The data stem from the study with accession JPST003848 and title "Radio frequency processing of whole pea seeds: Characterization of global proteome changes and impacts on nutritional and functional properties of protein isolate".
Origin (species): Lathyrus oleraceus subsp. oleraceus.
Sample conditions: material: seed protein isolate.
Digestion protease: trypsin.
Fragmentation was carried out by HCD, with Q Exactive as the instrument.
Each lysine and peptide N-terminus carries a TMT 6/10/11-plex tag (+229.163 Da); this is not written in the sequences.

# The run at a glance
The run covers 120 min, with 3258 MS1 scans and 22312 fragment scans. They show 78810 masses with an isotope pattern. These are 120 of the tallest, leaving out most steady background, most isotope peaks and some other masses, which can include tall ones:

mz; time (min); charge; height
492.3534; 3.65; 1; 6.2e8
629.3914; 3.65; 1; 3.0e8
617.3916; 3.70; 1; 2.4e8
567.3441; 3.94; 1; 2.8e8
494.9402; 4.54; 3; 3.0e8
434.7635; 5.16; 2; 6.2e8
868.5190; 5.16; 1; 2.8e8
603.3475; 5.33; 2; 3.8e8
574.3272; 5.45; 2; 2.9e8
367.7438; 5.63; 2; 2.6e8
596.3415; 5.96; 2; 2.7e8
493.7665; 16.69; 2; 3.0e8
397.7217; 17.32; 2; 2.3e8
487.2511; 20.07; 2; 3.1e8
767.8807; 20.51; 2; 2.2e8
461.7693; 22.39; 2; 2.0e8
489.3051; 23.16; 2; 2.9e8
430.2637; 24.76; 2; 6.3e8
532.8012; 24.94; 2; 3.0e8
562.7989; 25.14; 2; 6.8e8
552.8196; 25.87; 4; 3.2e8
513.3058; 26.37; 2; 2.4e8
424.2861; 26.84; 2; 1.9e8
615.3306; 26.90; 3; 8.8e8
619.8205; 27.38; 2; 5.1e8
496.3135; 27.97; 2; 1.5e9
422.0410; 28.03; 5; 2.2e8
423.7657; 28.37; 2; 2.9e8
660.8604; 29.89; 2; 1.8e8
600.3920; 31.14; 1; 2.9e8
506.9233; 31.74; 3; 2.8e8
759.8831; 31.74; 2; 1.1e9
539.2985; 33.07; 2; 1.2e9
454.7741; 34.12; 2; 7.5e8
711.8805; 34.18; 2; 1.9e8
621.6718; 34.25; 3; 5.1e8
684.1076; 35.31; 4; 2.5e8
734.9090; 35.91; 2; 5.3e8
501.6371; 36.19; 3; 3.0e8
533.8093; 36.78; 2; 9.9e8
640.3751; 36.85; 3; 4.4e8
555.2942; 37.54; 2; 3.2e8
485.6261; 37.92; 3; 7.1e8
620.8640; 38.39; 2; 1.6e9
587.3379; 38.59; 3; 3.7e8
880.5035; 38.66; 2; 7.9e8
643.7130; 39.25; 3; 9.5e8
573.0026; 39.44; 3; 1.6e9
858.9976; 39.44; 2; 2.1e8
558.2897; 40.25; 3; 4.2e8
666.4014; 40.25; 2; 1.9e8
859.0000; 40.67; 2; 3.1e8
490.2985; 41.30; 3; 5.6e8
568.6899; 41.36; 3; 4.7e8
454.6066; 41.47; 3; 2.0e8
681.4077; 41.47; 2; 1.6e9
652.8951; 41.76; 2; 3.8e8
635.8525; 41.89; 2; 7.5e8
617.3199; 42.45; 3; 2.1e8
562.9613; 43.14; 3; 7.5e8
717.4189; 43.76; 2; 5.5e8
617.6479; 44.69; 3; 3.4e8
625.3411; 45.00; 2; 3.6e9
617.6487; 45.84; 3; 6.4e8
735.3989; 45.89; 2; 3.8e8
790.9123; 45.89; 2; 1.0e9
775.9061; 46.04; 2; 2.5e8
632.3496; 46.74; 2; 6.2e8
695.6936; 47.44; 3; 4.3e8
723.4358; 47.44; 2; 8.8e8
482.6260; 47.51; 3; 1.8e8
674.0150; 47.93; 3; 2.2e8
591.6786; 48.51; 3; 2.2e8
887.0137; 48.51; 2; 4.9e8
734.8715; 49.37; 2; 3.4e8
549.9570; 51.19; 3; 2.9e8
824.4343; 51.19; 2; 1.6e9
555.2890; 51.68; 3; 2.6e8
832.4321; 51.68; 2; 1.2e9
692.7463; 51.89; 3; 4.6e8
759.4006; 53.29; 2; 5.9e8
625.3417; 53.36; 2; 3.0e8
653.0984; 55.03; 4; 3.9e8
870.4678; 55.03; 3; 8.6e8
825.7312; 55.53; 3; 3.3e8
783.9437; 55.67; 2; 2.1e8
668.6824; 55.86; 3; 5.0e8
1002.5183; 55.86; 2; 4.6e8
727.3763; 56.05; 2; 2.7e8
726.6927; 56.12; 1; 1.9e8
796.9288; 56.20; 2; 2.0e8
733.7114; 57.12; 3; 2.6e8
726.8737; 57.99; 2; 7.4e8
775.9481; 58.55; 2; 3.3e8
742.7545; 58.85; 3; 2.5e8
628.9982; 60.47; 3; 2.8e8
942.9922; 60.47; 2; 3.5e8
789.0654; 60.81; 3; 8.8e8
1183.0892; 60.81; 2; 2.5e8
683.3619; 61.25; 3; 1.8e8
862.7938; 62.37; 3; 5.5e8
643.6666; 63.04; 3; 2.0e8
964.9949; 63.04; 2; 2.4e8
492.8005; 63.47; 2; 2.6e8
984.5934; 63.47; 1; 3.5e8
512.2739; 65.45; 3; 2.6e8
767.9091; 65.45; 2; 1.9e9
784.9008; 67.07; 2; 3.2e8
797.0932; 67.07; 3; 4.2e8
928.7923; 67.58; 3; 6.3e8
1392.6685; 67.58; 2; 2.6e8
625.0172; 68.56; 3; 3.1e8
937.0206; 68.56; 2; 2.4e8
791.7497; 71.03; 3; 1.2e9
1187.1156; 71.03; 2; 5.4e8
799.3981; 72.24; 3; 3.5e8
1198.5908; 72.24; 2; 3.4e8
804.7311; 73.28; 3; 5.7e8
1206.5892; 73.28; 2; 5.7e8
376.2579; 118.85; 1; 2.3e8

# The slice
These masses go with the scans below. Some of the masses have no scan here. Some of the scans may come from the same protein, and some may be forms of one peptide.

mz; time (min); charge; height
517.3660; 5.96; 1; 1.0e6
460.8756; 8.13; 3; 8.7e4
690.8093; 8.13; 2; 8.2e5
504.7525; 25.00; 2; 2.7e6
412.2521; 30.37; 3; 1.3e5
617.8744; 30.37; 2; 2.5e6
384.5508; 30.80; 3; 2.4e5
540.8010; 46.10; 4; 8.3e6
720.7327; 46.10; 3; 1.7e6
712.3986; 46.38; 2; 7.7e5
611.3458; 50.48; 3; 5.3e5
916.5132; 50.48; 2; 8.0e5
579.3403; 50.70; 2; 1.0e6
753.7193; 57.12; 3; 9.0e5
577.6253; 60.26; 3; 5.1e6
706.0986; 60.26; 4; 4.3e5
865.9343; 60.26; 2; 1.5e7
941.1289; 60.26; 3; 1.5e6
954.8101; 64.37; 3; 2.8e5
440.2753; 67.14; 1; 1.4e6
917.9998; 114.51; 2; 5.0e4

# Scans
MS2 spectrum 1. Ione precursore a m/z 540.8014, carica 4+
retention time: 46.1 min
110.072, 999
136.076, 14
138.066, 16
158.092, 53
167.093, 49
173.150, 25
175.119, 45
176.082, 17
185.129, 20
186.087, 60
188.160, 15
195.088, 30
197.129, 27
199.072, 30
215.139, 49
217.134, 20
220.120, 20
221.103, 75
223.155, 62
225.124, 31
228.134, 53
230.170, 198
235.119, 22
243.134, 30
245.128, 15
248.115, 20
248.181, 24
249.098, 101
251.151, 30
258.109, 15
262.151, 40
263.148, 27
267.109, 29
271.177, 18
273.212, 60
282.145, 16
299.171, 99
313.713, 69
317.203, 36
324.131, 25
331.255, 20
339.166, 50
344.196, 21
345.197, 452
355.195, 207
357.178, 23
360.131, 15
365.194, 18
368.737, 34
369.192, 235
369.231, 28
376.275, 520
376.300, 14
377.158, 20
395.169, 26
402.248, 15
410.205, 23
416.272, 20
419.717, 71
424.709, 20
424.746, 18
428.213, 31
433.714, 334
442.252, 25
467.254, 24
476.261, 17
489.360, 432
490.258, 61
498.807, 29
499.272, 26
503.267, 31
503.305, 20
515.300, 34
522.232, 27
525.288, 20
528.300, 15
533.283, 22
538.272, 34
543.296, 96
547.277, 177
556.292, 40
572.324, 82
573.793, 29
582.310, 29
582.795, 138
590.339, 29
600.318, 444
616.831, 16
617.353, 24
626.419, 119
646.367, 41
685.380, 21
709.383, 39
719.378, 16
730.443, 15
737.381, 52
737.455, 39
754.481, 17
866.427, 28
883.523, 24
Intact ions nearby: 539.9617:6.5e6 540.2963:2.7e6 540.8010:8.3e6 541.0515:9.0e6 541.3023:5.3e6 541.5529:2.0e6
Interpreted peaks: {"376.28": "y1 +K", "489.36": "y2 +I", "626.42": "y3 +H", "313.71": "y3(2+)", "754.48": "y4 +Q", "883.52": "y5 +E", "498.81": "y6(2+) +L", "345.20": "b1 +D", "442.25": "b2 +P", "543.30": "b3 +T", "600.32": "b4 +G", "737.38": "b5 +H", "369.19": "b5(2+)", "866.43": "b6 +E", "433.71": "b6(2+)", "490.26": "b7(2+) +I", "547.28": "b8(2+) +N", "582.80": "b9(2+) +A", "737.46": "y4-NH3", "369.23": "y4-NH3(2+)", "525.29": "b3-H2O", "582.31": "b4-H2O", "424.71": "b6-H2O(2+)", "538.27": "b8-H2O(2+)", "573.79": "b9-H2O(2+)", "317.20": "a1", "515.30": "a3", "572.32": "a4", "709.38": "a5", "158.09": "internal NA-CO", "167.09": "internal GH-CO", "185.13": "internal AL", "186.09": "internal NA", "195.09": "internal GH", "215.14": "internal EI-CO", "223.16": "internal HI-CO", "225.12": "internal EI-H2O", "228.13": "internal IN", "243.13": "internal EI", "249.10": "internal HE-H2O", "251.15": "internal HI", "258.11": "internal EQ", "267.11": "internal HE", "299.17": "internal INA", "324.13": "internal GHE", "339.17": "internal EIN-H2O", "357.18": "internal EIN", "377.16": "internal EQH-H2O", "395.17": "internal EQH", "428.21": "internal EINA", "522.23": "internal PTGHE", "110.07": "immonium H", "230.17": "intact tag"}
Possible peptides:
1. DPTGHEINALEQHIK, confident, 99%

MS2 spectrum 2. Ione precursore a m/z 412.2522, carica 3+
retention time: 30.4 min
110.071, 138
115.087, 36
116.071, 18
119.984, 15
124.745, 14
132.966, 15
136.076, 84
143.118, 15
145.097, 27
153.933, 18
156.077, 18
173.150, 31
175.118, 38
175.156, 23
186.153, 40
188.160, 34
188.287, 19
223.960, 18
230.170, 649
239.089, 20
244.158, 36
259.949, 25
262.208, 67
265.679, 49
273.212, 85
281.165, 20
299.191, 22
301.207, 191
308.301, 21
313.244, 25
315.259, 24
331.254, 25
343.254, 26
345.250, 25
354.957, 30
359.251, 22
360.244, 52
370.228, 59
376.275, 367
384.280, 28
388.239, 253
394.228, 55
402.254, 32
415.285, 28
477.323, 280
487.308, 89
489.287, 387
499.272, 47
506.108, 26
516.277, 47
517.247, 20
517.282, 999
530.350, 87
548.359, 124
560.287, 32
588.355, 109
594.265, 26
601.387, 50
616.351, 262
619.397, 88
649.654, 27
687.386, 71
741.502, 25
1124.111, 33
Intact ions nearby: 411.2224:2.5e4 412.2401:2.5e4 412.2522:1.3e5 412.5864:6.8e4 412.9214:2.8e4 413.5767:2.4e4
Interpreted peaks: {"376.28": "y1 +K", "477.32": "y2 +T", "548.36": "y3 +A", "619.40": "y4 +A", "301.21": "b1 +A", "388.24": "b2 +S", "517.28": "b3 +E", "616.35": "b4 +V", "687.39": "b5 +A", "359.25": "y1-NH3", "530.35": "y3-H2O", "265.68": "y3-H2O(2+)", "601.39": "y4-H2O", "370.23": "b2-H2O", "499.27": "b3-H2O", "273.21": "a1", "360.24": "a2", "489.29": "a3", "588.36": "a4", "230.17": "intact tag"}
Possible peptides:
1. ASEVAATK, confident, 99%

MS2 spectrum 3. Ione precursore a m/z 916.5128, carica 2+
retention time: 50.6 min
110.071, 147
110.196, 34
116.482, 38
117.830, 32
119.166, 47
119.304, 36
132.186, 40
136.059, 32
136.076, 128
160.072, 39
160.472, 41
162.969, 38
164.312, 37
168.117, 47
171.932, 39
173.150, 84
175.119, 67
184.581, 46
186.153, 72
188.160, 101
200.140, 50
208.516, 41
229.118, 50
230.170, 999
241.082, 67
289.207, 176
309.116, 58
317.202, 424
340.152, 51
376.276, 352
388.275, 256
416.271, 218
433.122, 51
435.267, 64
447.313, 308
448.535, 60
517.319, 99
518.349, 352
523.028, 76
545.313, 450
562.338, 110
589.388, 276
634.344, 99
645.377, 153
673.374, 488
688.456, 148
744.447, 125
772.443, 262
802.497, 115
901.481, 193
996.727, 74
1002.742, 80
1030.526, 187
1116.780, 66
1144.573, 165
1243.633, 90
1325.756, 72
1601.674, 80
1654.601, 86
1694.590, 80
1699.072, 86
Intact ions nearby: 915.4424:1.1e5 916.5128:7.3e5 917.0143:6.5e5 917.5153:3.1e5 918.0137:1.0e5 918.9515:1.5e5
Interpreted peaks: {"376.28": "y1 +K", "447.31": "y2 +A", "518.35": "y3 +A", "589.39": "y4 +A", "688.46": "y5 +V", "802.50": "y6 +N", "317.20": "b1 +S", "416.27": "b2 +V", "545.31": "b3 +E", "673.37": "b4 +Q", "772.44": "b5 +V", "901.48": "b6 +E", "1030.53": "b7 +E", "1144.57": "b8 +N", "1243.63": "b9 +V", "289.21": "a1", "388.28": "a2", "517.32": "a3", "645.38": "a4", "744.45": "a5", "229.12": "internal VE", "230.17": "intact tag"}
Possible peptides:
1. SVEQVEENVAAAK, confident, 99%

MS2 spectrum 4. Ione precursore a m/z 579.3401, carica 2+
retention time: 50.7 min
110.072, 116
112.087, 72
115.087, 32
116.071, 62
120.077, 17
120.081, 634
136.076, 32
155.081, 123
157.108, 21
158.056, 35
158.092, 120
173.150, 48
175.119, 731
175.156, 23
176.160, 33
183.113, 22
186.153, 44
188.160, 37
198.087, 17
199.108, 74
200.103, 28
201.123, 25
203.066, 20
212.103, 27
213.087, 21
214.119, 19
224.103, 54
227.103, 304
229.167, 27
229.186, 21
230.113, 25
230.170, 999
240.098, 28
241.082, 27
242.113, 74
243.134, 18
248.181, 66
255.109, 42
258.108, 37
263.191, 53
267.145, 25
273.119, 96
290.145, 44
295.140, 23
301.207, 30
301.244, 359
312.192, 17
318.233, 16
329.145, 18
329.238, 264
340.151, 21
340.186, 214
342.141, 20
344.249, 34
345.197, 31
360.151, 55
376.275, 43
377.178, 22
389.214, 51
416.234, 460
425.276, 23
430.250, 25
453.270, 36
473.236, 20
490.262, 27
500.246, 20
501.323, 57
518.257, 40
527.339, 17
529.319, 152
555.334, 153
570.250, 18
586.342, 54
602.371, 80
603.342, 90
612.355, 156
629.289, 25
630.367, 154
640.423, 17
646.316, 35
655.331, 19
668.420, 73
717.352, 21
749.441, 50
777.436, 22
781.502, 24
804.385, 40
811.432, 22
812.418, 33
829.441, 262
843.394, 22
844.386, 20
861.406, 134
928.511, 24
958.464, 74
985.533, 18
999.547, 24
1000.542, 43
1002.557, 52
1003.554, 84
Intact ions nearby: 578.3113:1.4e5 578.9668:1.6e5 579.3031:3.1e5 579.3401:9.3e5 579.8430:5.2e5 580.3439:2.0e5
Interpreted peaks: {"175.12": "y1 +R", "290.15": "y2 +D", "377.18": "y3 +S", "490.26": "y4 +L", "603.34": "y5 +I", "829.44": "y7 +PE", "329.24": "b1 +V", "555.33": "b3 +PE", "668.42": "b4 +I", "781.50": "b5 +L", "157.11": "y1-H2O", "158.09": "y1-NH3", "273.12": "y2-NH3", "360.15": "y3-NH3", "473.24": "y4-NH3", "811.43": "y7-H2O", "812.42": "y7-NH3", "301.24": "a1", "527.34": "a3", "640.42": "a4", "340.19": "internal PEI", "453.27": "internal PEIL", "655.33": "internal PEILSD", "112.09": "immonium R-NH3", "230.17": "intact tag"}
Possible peptides:
1. VPEILSDR, confident, 99%

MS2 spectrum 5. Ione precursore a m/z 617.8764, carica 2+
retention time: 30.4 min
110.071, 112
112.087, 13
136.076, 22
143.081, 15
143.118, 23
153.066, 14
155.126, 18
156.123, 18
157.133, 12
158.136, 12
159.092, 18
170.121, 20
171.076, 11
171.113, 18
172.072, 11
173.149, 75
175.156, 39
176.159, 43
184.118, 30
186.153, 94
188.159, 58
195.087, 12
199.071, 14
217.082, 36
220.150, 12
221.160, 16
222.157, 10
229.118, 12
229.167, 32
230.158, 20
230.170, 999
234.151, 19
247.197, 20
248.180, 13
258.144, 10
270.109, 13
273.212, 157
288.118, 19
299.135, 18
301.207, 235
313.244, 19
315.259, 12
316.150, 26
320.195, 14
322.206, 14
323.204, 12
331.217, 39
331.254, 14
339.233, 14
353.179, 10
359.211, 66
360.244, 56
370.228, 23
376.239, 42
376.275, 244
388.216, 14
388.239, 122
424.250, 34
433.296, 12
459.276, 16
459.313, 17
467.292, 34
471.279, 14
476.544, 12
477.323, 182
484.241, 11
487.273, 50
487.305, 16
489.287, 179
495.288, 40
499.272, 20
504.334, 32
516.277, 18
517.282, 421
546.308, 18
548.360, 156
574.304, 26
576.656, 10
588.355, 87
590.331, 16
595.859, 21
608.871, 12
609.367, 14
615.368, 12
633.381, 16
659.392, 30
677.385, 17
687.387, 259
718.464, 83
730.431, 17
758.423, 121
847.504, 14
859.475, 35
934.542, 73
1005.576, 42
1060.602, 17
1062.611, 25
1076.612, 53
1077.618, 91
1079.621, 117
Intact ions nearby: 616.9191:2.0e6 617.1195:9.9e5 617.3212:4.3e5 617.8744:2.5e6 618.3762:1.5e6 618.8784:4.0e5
The same neutral mass as scan 2, in a different charge state and at about the same time. Shared peaks include that scan's b1, b2, b3, b5, y1, y2 and y3.
Interpreted peaks: {"376.28": "y1 +K", "477.32": "y2 +T", "548.36": "y3 +A", "718.46": "y5 +VA", "847.50": "y6 +E", "934.54": "y7 +S", "301.21": "b1 +A", "388.24": "b2 +S", "517.28": "b3 +E", "687.39": "b5 +VA", "758.42": "b6 +A", "859.48": "b7 +T", "459.31": "y2-H2O", "370.23": "b2-H2O", "499.27": "b3-H2O", "273.21": "a1", "360.24": "a2", "489.29": "a3", "659.39": "a5", "730.43": "a6", "608.87": "precursor-H2O(2+)", "143.08": "internal AA", "143.12": "internal VA-CO", "171.11": "internal VA", "199.07": "internal SE-H2O", "217.08": "internal SE", "229.12": "internal EV", "316.15": "internal SEV", "230.17": "intact tag"}
Possible peptides:
1. ASEVAATK, confident, 99%

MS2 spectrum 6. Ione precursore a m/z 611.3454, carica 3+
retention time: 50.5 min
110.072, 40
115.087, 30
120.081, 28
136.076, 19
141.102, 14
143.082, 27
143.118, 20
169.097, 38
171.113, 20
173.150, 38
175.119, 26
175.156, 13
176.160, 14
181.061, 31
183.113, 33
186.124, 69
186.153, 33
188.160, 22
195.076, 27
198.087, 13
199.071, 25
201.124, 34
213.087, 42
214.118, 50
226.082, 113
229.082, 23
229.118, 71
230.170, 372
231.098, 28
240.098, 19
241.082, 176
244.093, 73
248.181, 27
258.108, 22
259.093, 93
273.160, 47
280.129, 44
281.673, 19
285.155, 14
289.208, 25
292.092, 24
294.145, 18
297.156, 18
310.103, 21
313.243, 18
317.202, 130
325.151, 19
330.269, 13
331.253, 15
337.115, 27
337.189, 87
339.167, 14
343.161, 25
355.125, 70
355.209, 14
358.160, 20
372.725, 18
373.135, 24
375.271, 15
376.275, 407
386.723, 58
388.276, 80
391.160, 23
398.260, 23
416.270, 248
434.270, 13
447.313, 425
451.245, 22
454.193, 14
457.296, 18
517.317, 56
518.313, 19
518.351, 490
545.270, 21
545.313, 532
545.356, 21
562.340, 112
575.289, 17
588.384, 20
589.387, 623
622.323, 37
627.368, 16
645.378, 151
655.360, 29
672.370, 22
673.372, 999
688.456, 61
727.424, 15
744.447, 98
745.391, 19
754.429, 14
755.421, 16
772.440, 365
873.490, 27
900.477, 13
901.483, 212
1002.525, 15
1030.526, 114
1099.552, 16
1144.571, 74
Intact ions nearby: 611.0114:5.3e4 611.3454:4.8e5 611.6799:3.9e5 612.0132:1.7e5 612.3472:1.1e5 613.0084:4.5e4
The same neutral mass as scan 3, in a different charge state and at about the same time. The peaks in common include that scan's b6, b7, b8, y1, y2, y3, y4 and y5.
Interpreted peaks: {"376.28": "y1 +K", "447.31": "y2 +A", "518.35": "y3 +A", "589.39": "y4 +A", "688.46": "y5 +V", "317.20": "b1 +S", "416.27": "b2 +V", "545.31": "b3 +E", "673.37": "b4 +Q", "772.44": "b5 +V", "901.48": "b6 +E", "1030.53": "b7 +E", "1144.57": "b8 +N", "398.26": "b2-H2O", "655.36": "b4-H2O", "754.43": "b5-H2O", "755.42": "b5-NH3", "289.21": "a1", "388.28": "a2", "517.32": "a3", "645.38": "a4", "744.45": "a5", "873.49": "a6", "1002.53": "a7", "115.09": "internal AA-CO", "143.08": "internal AA", "143.12": "internal VA-CO", "171.11": "internal VA", "186.12": "internal NV-CO", "201.12": "internal VE-CO", "214.12": "internal NV", "226.08": "internal EN-H2O", "229.12": "internal VE", "231.10": "internal EE-CO", "240.10": "internal EQ-H2O", "241.08": "internal EE-H2O", "244.09": "internal EN", "258.11": "internal EQ", "259.09": "internal EE", "285.16": "internal NVA", "325.15": "internal ENV-H2O", "343.16": "internal ENV", "355.13": "internal EEN-H2O", "358.16": "internal VEE", "373.14": "internal EEN", "230.17": "intact tag"}
Possible peptides:
1. SVEQVEENVAAAK, confident, 99%

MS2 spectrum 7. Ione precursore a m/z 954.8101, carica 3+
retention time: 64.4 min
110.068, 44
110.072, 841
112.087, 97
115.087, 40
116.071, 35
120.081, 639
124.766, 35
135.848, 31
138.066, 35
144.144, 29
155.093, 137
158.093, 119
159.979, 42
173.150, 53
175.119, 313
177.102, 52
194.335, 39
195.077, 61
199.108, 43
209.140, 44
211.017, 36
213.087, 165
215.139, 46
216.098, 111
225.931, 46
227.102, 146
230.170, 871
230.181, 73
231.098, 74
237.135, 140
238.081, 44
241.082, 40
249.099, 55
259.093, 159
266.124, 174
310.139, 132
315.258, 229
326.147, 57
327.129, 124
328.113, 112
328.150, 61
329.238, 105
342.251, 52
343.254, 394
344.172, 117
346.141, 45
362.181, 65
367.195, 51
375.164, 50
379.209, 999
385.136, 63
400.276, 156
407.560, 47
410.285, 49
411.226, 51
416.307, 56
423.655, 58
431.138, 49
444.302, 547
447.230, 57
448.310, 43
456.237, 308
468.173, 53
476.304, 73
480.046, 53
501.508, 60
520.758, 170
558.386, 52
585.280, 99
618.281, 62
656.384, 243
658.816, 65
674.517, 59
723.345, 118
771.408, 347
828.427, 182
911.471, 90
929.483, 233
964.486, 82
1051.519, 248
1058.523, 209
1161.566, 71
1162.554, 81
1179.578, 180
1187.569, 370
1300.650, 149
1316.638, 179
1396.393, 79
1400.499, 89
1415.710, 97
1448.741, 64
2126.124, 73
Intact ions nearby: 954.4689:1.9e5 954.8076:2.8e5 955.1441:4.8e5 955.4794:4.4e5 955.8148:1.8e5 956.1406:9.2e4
Interpreted peaks: {"175.12": "y1 +R", "379.21": "y3 +GF", "723.35": "y6 +QTD", "362.18": "y6(2+)", "964.49": "y8 +QI", "1051.52": "y9 +S", "1179.58": "y10 +Q", "1316.64": "y11 +H", "658.82": "y11(2+)", "1415.71": "y12 +V", "343.25": "b1 +I", "444.30": "b2 +T", "656.38": "b4 +PD", "771.41": "b5 +D", "828.43": "b6 +G", "929.48": "b7 +T", "1058.52": "b8 +E", "1187.57": "b9 +E", "1300.65": "b10 +L", "158.09": "y1-NH3", "1161.57": "y10-H2O", "1162.55": "y10-NH3", "911.47": "b7-H2O", "315.26": "a1", "416.31": "a2", "199.11": "internal TP", "209.14": "internal VH-CO", "213.09": "internal PD", "216.10": "internal QS", "231.10": "internal TE", "237.14": "internal VH", "241.08": "internal EE-H2O", "259.09": "internal EE", "266.12": "internal HQ", "328.11": "internal PDD", "385.14": "internal PDDG", "110.07": "immonium H", "112.09": "immonium R-NH3", "120.08": "immonium F", "230.17": "intact tag"}
Possible peptides:
1. ITPDDGTEELFVHQSQIQTDGFR, confident, 99%

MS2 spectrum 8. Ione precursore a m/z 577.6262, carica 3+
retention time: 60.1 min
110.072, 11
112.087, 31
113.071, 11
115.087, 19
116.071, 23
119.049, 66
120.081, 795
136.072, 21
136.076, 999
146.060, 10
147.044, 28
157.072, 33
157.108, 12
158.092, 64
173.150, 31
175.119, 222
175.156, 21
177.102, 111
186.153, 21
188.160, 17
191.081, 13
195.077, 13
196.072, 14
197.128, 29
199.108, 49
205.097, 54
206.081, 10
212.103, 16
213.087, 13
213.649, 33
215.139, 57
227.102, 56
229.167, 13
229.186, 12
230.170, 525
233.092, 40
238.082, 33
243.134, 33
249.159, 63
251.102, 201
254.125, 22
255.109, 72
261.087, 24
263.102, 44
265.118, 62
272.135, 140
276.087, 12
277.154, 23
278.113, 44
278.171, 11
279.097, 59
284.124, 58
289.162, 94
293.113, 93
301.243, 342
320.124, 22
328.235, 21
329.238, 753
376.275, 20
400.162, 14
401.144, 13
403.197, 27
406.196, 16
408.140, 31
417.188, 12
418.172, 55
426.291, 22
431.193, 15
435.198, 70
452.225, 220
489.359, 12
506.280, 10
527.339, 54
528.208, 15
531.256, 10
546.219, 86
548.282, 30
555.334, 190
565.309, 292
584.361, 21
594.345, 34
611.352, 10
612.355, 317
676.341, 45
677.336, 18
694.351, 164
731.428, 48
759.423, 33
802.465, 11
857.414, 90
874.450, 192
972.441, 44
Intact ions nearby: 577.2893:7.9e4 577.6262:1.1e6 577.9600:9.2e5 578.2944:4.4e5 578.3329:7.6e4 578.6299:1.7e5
Interpreted peaks: {"175.12": "y1 +R", "289.16": "y2 +N", "452.23": "y3 +Y", "565.31": "y4 +L", "694.35": "y5 +E", "857.41": "y6 +Y", "972.44": "y7 +D", "329.24": "b1 +V", "426.29": "b2 +P", "555.33": "b3 +E", "612.36": "b4 +G", "759.42": "b5 +F", "874.45": "b6 +D", "157.11": "y1-H2O", "158.09": "y1-NH3", "272.14": "y2-NH3", "435.20": "y3-NH3", "548.28": "y4-NH3", "676.34": "y5-H2O", "594.35": "b4-H2O", "301.24": "a1", "527.34": "a3", "584.36": "a4", "731.43": "a5", "177.10": "internal GF-CO", "199.11": "internal PE-CO", "205.10": "internal GF", "215.14": "internal EL-CO", "227.10": "internal PE", "243.13": "internal EL", "249.16": "internal LY-CO", "251.10": "internal DY-CO", "263.10": "internal FD", "265.12": "internal YE-CO", "277.15": "internal LY", "278.11": "internal YN", "279.10": "internal DY", "284.12": "internal PEG", "293.11": "internal YE", "320.12": "internal GFD", "406.20": "internal YEL", "408.14": "internal DYE", "431.19": "internal PEGF", "546.22": "internal PEGFD", "112.09": "immonium R-NH3", "120.08": "immonium F", "136.08": "immonium Y", "230.17": "intact tag"}
Possible peptides:
1. VPEGFDYELYNR, confident, 99%

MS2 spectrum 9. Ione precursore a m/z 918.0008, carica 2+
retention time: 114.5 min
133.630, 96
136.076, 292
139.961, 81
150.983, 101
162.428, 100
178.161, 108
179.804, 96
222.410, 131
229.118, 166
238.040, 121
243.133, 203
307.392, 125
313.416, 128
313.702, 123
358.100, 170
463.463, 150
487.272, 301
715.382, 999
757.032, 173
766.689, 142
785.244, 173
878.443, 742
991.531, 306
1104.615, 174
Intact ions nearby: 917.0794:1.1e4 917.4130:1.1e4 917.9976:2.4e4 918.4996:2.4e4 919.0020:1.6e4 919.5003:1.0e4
Interpreted peaks: {"487.27": "b2 +QE", "715.38": "b4 +ID", "878.44": "b5 +Y", "991.53": "b6 +L", "1104.62": "b7 +L", "243.13": "y2-H2O", "229.12": "internal ID", "136.08": "immonium Y"}
Possible peptides:
1. QEIDYLLELIDEI, probable, 90%

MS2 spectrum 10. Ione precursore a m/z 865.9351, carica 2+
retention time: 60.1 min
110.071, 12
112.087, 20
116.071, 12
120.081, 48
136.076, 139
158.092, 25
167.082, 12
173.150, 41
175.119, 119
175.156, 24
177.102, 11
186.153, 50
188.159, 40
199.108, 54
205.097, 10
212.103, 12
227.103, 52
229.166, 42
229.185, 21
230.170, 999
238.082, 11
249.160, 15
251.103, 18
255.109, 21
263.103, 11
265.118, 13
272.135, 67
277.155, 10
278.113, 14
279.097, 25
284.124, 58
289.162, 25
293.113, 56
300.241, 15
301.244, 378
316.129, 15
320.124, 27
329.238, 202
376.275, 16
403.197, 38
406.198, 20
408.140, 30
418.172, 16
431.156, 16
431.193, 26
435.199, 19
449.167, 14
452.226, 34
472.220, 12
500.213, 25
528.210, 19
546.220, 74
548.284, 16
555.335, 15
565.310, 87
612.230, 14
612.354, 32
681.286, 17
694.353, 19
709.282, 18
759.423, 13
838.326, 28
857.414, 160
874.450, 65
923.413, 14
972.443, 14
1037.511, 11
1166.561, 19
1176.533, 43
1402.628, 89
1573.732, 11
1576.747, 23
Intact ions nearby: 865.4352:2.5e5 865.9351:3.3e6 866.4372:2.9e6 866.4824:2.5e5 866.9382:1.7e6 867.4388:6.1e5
The same neutral mass as scan 8, in a different charge state and at about the same time. The peaks in common include that scan's b6, y1, y2, y3, y4, y5, y6 and y7.
Interpreted peaks: {"175.12": "y1 +R", "289.16": "y2 +N", "452.23": "y3 +Y", "565.31": "y4 +L", "694.35": "y5 +E", "857.41": "y6 +Y", "972.44": "y7 +D", "1176.53": "y9 +GF", "1402.63": "y11 +PE", "329.24": "b1 +V", "555.34": "b3 +PE", "612.35": "b4 +G", "759.42": "b5 +F", "874.45": "b6 +D", "1037.51": "b7 +Y", "1166.56": "b8 +E", "158.09": "y1-NH3", "272.14": "y2-NH3", "435.20": "y3-NH3", "548.28": "y4-NH3", "301.24": "a1", "177.10": "internal GF-CO", "199.11": "internal PE-CO", "205.10": "internal GF", "227.10": "internal PE", "249.16": "internal LY-CO", "251.10": "internal DY-CO", "263.10": "internal FD", "265.12": "internal YE-CO", "277.16": "internal LY", "278.11": "internal YN", "279.10": "internal DY", "284.12": "internal PEG", "293.11": "internal YE", "320.12": "internal GFD", "406.20": "internal YEL", "408.14": "internal DYE", "431.19": "internal PEGF", "449.17": "internal EGFD", "546.22": "internal PEGFD", "709.28": "internal PEGFDY", "112.09": "immonium R-NH3", "120.08": "immonium F", "136.08": "immonium Y", "230.17": "intact tag"}
Possible peptides:
1. VPEGFDYELYNR, confident, 99%

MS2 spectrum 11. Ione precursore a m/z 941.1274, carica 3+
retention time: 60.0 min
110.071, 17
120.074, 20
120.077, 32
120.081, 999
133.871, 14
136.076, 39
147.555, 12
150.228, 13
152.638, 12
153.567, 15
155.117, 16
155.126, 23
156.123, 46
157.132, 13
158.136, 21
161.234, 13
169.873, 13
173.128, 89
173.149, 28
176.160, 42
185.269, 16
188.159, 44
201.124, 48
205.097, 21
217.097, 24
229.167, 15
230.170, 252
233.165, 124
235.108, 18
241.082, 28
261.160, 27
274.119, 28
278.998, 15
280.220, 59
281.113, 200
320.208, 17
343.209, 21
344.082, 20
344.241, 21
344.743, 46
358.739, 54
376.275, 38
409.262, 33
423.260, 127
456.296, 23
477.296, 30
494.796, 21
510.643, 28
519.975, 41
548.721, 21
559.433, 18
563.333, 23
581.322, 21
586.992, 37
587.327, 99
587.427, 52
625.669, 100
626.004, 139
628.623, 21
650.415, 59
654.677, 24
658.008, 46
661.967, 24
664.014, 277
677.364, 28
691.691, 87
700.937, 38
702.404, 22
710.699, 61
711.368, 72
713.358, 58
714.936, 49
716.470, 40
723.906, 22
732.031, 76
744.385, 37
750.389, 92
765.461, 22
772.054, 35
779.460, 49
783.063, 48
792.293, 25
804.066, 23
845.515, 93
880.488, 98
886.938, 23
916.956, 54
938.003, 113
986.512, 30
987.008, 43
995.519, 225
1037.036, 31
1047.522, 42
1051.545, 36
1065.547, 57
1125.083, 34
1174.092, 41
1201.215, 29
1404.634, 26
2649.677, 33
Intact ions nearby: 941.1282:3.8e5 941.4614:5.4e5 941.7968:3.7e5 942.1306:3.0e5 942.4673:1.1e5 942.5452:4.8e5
Interpreted peaks: {"281.11": "y2 +FD", "587.43": "b1 +K", "716.47": "b2 +E", "358.74": "b2(2+)", "845.52": "b3 +E", "423.26": "b3(2+)", "650.42": "b5(2+) +PK", "714.94": "b6(2+) +E", "779.46": "b7(2+) +E", "880.49": "b9(2+) +SD", "938.00": "b10(2+) +D", "995.52": "b11(2+) +D", "986.51": "b11-H2O(2+)", "987.01": "b11-NH3(2+)", "559.43": "a1", "120.08": "immonium F", "230.17": "intact tag"}
Possible peptides:
1. KEEPKEESDDDM(+15.99)GFSLFD, confident, 99%

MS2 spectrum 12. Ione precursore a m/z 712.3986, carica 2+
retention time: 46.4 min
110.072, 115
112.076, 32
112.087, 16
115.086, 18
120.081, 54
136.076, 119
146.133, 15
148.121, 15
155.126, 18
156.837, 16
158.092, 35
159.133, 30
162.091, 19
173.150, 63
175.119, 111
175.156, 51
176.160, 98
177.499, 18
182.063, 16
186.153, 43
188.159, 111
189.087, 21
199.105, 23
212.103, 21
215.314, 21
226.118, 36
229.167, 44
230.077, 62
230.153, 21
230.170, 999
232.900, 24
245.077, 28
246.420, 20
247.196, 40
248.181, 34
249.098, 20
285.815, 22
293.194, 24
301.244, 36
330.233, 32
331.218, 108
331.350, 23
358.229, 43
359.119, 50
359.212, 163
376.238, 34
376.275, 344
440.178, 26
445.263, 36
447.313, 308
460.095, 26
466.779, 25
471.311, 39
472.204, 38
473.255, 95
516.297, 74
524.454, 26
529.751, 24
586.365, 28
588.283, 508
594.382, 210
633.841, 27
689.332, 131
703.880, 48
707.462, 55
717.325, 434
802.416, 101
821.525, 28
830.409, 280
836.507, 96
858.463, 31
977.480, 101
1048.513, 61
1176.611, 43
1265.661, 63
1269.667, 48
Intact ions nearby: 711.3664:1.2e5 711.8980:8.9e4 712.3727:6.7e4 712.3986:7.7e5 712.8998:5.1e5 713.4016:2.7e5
Interpreted peaks: {"376.28": "y1 +K", "447.31": "y2 +A", "594.38": "y3 +F", "707.46": "y4 +I", "836.51": "y5 +E", "359.21": "b1 +E", "473.26": "b2 +N", "588.28": "b3 +D", "717.33": "b4 +E", "830.41": "b5 +I", "977.48": "b6 +F", "1048.51": "b7 +A", "331.22": "a1", "445.26": "a2", "689.33": "a4", "802.42": "a5", "703.88": "precursor-NH3(2+)", "230.08": "internal ND", "245.08": "internal DE", "359.12": "internal NDE", "472.20": "internal NDEI", "120.08": "immonium F", "230.17": "intact tag"}
Possible peptides:
1. ENDEIFAK, confident, 99%

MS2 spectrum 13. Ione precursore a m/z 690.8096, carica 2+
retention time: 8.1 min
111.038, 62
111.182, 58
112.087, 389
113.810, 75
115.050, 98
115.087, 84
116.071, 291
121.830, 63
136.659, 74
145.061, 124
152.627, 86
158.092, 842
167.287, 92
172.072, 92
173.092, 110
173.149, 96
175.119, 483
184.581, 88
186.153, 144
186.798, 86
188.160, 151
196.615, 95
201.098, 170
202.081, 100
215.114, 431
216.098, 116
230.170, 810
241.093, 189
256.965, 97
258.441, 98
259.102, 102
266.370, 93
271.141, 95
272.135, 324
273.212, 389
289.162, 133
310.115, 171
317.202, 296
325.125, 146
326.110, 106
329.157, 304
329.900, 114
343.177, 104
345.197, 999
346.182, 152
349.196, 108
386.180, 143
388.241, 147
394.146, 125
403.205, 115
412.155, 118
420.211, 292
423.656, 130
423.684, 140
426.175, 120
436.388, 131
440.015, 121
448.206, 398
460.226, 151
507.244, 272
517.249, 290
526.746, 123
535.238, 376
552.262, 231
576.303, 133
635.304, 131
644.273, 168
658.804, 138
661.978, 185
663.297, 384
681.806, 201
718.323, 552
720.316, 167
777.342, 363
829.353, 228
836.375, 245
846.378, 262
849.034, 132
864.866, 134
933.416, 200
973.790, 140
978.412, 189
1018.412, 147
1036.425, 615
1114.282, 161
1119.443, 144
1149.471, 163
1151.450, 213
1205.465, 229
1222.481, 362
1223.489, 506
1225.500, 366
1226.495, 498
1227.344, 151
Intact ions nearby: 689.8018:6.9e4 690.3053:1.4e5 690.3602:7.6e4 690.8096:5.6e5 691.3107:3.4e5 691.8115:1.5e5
Interpreted peaks: {"175.12": "y1 +R", "289.16": "y3 +GG", "346.18": "y4 +G", "403.21": "y5 +G", "460.23": "y6 +G", "517.25": "y7 +G", "718.32": "y10 +GGS", "846.38": "y11 +Q", "933.42": "y12 +S", "1036.43": "y13 +C", "345.20": "b1 +D", "448.21": "b2 +C", "535.24": "b3 +S", "663.30": "b4 +Q", "720.32": "b5 +G", "777.34": "b6 +G", "978.41": "b9 +SGG", "1149.47": "b12 +GGG", "158.09": "y1-NH3", "215.11": "y2-NH3", "272.14": "y3-NH3", "329.16": "y4-NH3", "386.18": "y5-NH3", "644.27": "y9-NH3", "829.35": "y11-NH3", "1018.41": "b10-NH3", "317.20": "a1", "420.21": "a2", "507.24": "a3", "635.30": "a4", "681.81": "precursor-H2O(2+)", "115.05": "internal GG", "145.06": "internal GS", "172.07": "internal GGG", "202.08": "internal GGS", "216.10": "internal SQ", "259.10": "internal GGSG", "112.09": "immonium R-NH3", "230.17": "intact tag"}
Possible peptides:
1. DCSQGGSGGGGGGR, confident, 99%

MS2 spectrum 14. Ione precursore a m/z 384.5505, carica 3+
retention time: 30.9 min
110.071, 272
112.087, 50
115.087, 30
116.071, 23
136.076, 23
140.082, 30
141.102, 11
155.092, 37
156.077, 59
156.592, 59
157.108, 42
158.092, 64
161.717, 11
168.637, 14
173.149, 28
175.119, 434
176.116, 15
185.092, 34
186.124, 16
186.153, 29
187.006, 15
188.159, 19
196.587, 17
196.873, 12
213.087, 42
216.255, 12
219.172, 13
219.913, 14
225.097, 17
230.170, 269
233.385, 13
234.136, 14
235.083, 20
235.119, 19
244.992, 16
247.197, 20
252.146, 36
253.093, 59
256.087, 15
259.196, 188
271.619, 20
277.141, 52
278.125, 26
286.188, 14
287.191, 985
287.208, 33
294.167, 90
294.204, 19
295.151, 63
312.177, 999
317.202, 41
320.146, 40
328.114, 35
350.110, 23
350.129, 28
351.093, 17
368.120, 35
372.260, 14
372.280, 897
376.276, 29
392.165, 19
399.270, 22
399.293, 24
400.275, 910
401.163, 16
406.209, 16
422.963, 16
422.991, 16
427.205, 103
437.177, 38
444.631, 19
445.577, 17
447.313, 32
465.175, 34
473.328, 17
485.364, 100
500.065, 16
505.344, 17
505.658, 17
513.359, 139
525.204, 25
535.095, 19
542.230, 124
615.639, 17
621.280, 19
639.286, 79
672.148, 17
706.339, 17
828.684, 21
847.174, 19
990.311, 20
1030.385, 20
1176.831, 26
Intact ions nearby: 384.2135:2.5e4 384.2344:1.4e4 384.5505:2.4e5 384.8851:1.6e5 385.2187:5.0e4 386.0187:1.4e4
Interpreted peaks: {"175.12": "y1 +R", "312.18": "y2 +H", "156.59": "y2(2+)", "427.21": "y3 +D", "542.23": "y4 +D", "271.62": "y4(2+)", "639.29": "y5 +P", "320.15": "y5(2+)", "287.19": "b1 +G", "400.28": "b2 +L", "513.36": "b3 +L", "157.11": "y1-H2O", "158.09": "y1-NH3", "294.17": "y2-H2O", "295.15": "y2-NH3", "525.20": "y4-NH3", "259.20": "a1", "372.28": "a2", "485.36": "a3", "185.09": "internal PD-CO", "213.09": "internal PD", "225.10": "internal DH-CO", "253.09": "internal DH", "328.11": "internal PDD", "368.12": "internal DDH", "465.18": "internal PDDH", "110.07": "immonium H", "112.09": "immonium R-NH3", "230.17": "intact tag"}
Possible peptides:
1. GLLPDDHR, confident, 99%

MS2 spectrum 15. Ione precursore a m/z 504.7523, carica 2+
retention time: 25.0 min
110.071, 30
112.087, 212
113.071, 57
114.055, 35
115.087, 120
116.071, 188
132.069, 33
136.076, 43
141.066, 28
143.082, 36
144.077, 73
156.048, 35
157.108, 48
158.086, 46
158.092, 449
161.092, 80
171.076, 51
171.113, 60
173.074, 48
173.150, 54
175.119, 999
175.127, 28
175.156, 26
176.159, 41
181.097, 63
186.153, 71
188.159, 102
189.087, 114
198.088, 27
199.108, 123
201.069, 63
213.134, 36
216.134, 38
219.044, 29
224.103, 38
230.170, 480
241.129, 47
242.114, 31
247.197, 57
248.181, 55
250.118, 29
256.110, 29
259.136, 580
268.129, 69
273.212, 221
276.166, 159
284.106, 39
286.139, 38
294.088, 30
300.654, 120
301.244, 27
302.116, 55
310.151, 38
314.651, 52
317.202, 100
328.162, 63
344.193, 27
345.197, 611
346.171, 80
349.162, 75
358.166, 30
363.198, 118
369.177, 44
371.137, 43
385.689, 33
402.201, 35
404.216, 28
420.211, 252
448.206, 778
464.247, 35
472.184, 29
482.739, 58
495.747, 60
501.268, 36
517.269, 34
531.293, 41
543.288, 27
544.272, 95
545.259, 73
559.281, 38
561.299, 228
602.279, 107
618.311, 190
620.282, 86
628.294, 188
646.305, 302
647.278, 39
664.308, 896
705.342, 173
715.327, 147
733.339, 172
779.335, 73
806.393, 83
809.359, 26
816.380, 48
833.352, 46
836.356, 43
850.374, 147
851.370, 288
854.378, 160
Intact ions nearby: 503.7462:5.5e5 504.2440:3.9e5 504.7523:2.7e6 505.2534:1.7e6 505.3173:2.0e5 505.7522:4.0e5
Interpreted peaks: {"175.12": "y1 +R", "276.17": "y2 +T", "363.20": "y3 +S", "464.25": "y4 +T", "561.30": "y5 +P", "664.31": "y6 +C", "345.20": "b1 +D", "448.21": "b2 +C", "545.26": "b3 +P", "646.31": "b4 +T", "733.34": "b5 +S", "157.11": "y1-H2O", "158.09": "y1-NH3", "346.17": "y3-NH3", "543.29": "y5-H2O", "544.27": "y5-NH3", "647.28": "y6-NH3", "628.29": "b4-H2O", "715.33": "b5-H2O", "816.38": "b6-H2O", "317.20": "a1", "420.21": "a2", "517.27": "a3", "618.31": "a4", "705.34": "a5", "495.75": "precursor-H2O(2+)", "161.09": "internal TS-CO", "171.08": "internal TS-H2O", "171.11": "internal PT-CO", "173.07": "internal CP-CO", "181.10": "internal PT-H2O", "189.09": "internal TS", "199.11": "internal PT", "201.07": "internal CP", "268.13": "internal PTS-H2O", "284.11": "internal CPT-H2O", "286.14": "internal PTS", "302.12": "internal CPT", "112.09": "immonium R-NH3", "230.17": "intact tag"}
Possible peptides:
1. DCPTSTR, confident, 99%

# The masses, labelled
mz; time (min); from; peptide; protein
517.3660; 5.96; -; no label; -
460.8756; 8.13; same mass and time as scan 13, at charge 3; DCSQGGSGGGGGGR; Uncharacterized protein (A0A9D4VQJ5)
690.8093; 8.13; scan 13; DCSQGGSGGGGGGR; Uncharacterized protein (A0A9D4VQJ5)
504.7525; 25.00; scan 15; DCPTSTR; Uncharacterized protein (A0A9D4VQJ5)
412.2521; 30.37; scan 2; ASEVAATK; UPTG
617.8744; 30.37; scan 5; ASEVAATK; UPTG
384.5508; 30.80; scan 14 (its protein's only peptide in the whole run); GLLPDDHR; 2-hydroxyacyl-CoA lyase (A0A9D5BAV7) (rests on one peptide)
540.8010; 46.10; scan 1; DPTGHEINALEQHIK; UPTG
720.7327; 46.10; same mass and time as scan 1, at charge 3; DPTGHEINALEQHIK; UPTG
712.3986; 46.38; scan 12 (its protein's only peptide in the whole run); ENDEIFAK; Hyaluronan/mRNA-binding protein domain-containing protein (A0A9D5AT22) (rests on one peptide)
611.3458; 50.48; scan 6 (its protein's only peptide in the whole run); SVEQVEENVAAAK; NADP-dependent oxidoreductase domain-containing protein (A0A9D4ZWC9) (rests on one peptide)
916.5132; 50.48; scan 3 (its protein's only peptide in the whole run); SVEQVEENVAAAK; NADP-dependent oxidoreductase domain-containing protein (A0A9D4ZWC9) (rests on one peptide)
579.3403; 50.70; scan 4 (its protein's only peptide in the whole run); VPEILSDR; NAD(P)H dehydrogenase (quinone) (A0A9D4YAC3) (rests on one peptide)
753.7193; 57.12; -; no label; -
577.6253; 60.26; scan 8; VPEGFDYELYNR; UPTG
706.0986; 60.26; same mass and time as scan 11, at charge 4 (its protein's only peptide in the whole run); KEEPKEESDDDM(+15.99)GFSLFD; 60S acidic ribosomal protein P1 (A0A9D4XNN1) (rests on one peptide)
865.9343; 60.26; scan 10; VPEGFDYELYNR; UPTG
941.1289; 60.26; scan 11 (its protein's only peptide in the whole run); KEEPKEESDDDM(+15.99)GFSLFD; 60S acidic ribosomal protein P1 (A0A9D4XNN1) (rests on one peptide)
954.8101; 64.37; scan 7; ITPDDGTEELFVHQSQIQTDGFR; Uncharacterized protein (A0A9D4VQJ5)
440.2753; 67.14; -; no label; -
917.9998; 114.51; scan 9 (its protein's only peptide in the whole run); QEIDYLLELIDEI; Dolichyl-diphosphooligosaccharide--protein glycosyltransferase subunit 1 (A0A9D4WIR9) (rests on one peptide)

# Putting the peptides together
- Scans 1, 2, 5, 8 and 10: 3 peptides of Probable UDP-arabinopyranose mutase 1 (UPTG, O04300). These scans cover residues 54-65, 111-125 and 357-364 of its 364 residues.
- Scans 7, 13 and 15: 3 peptides of Uncharacterized protein (KIW84_073946, A0A9D4VQJ5). These scans cover residues 21-43, 161-174 and 201-207 of its 207 residues.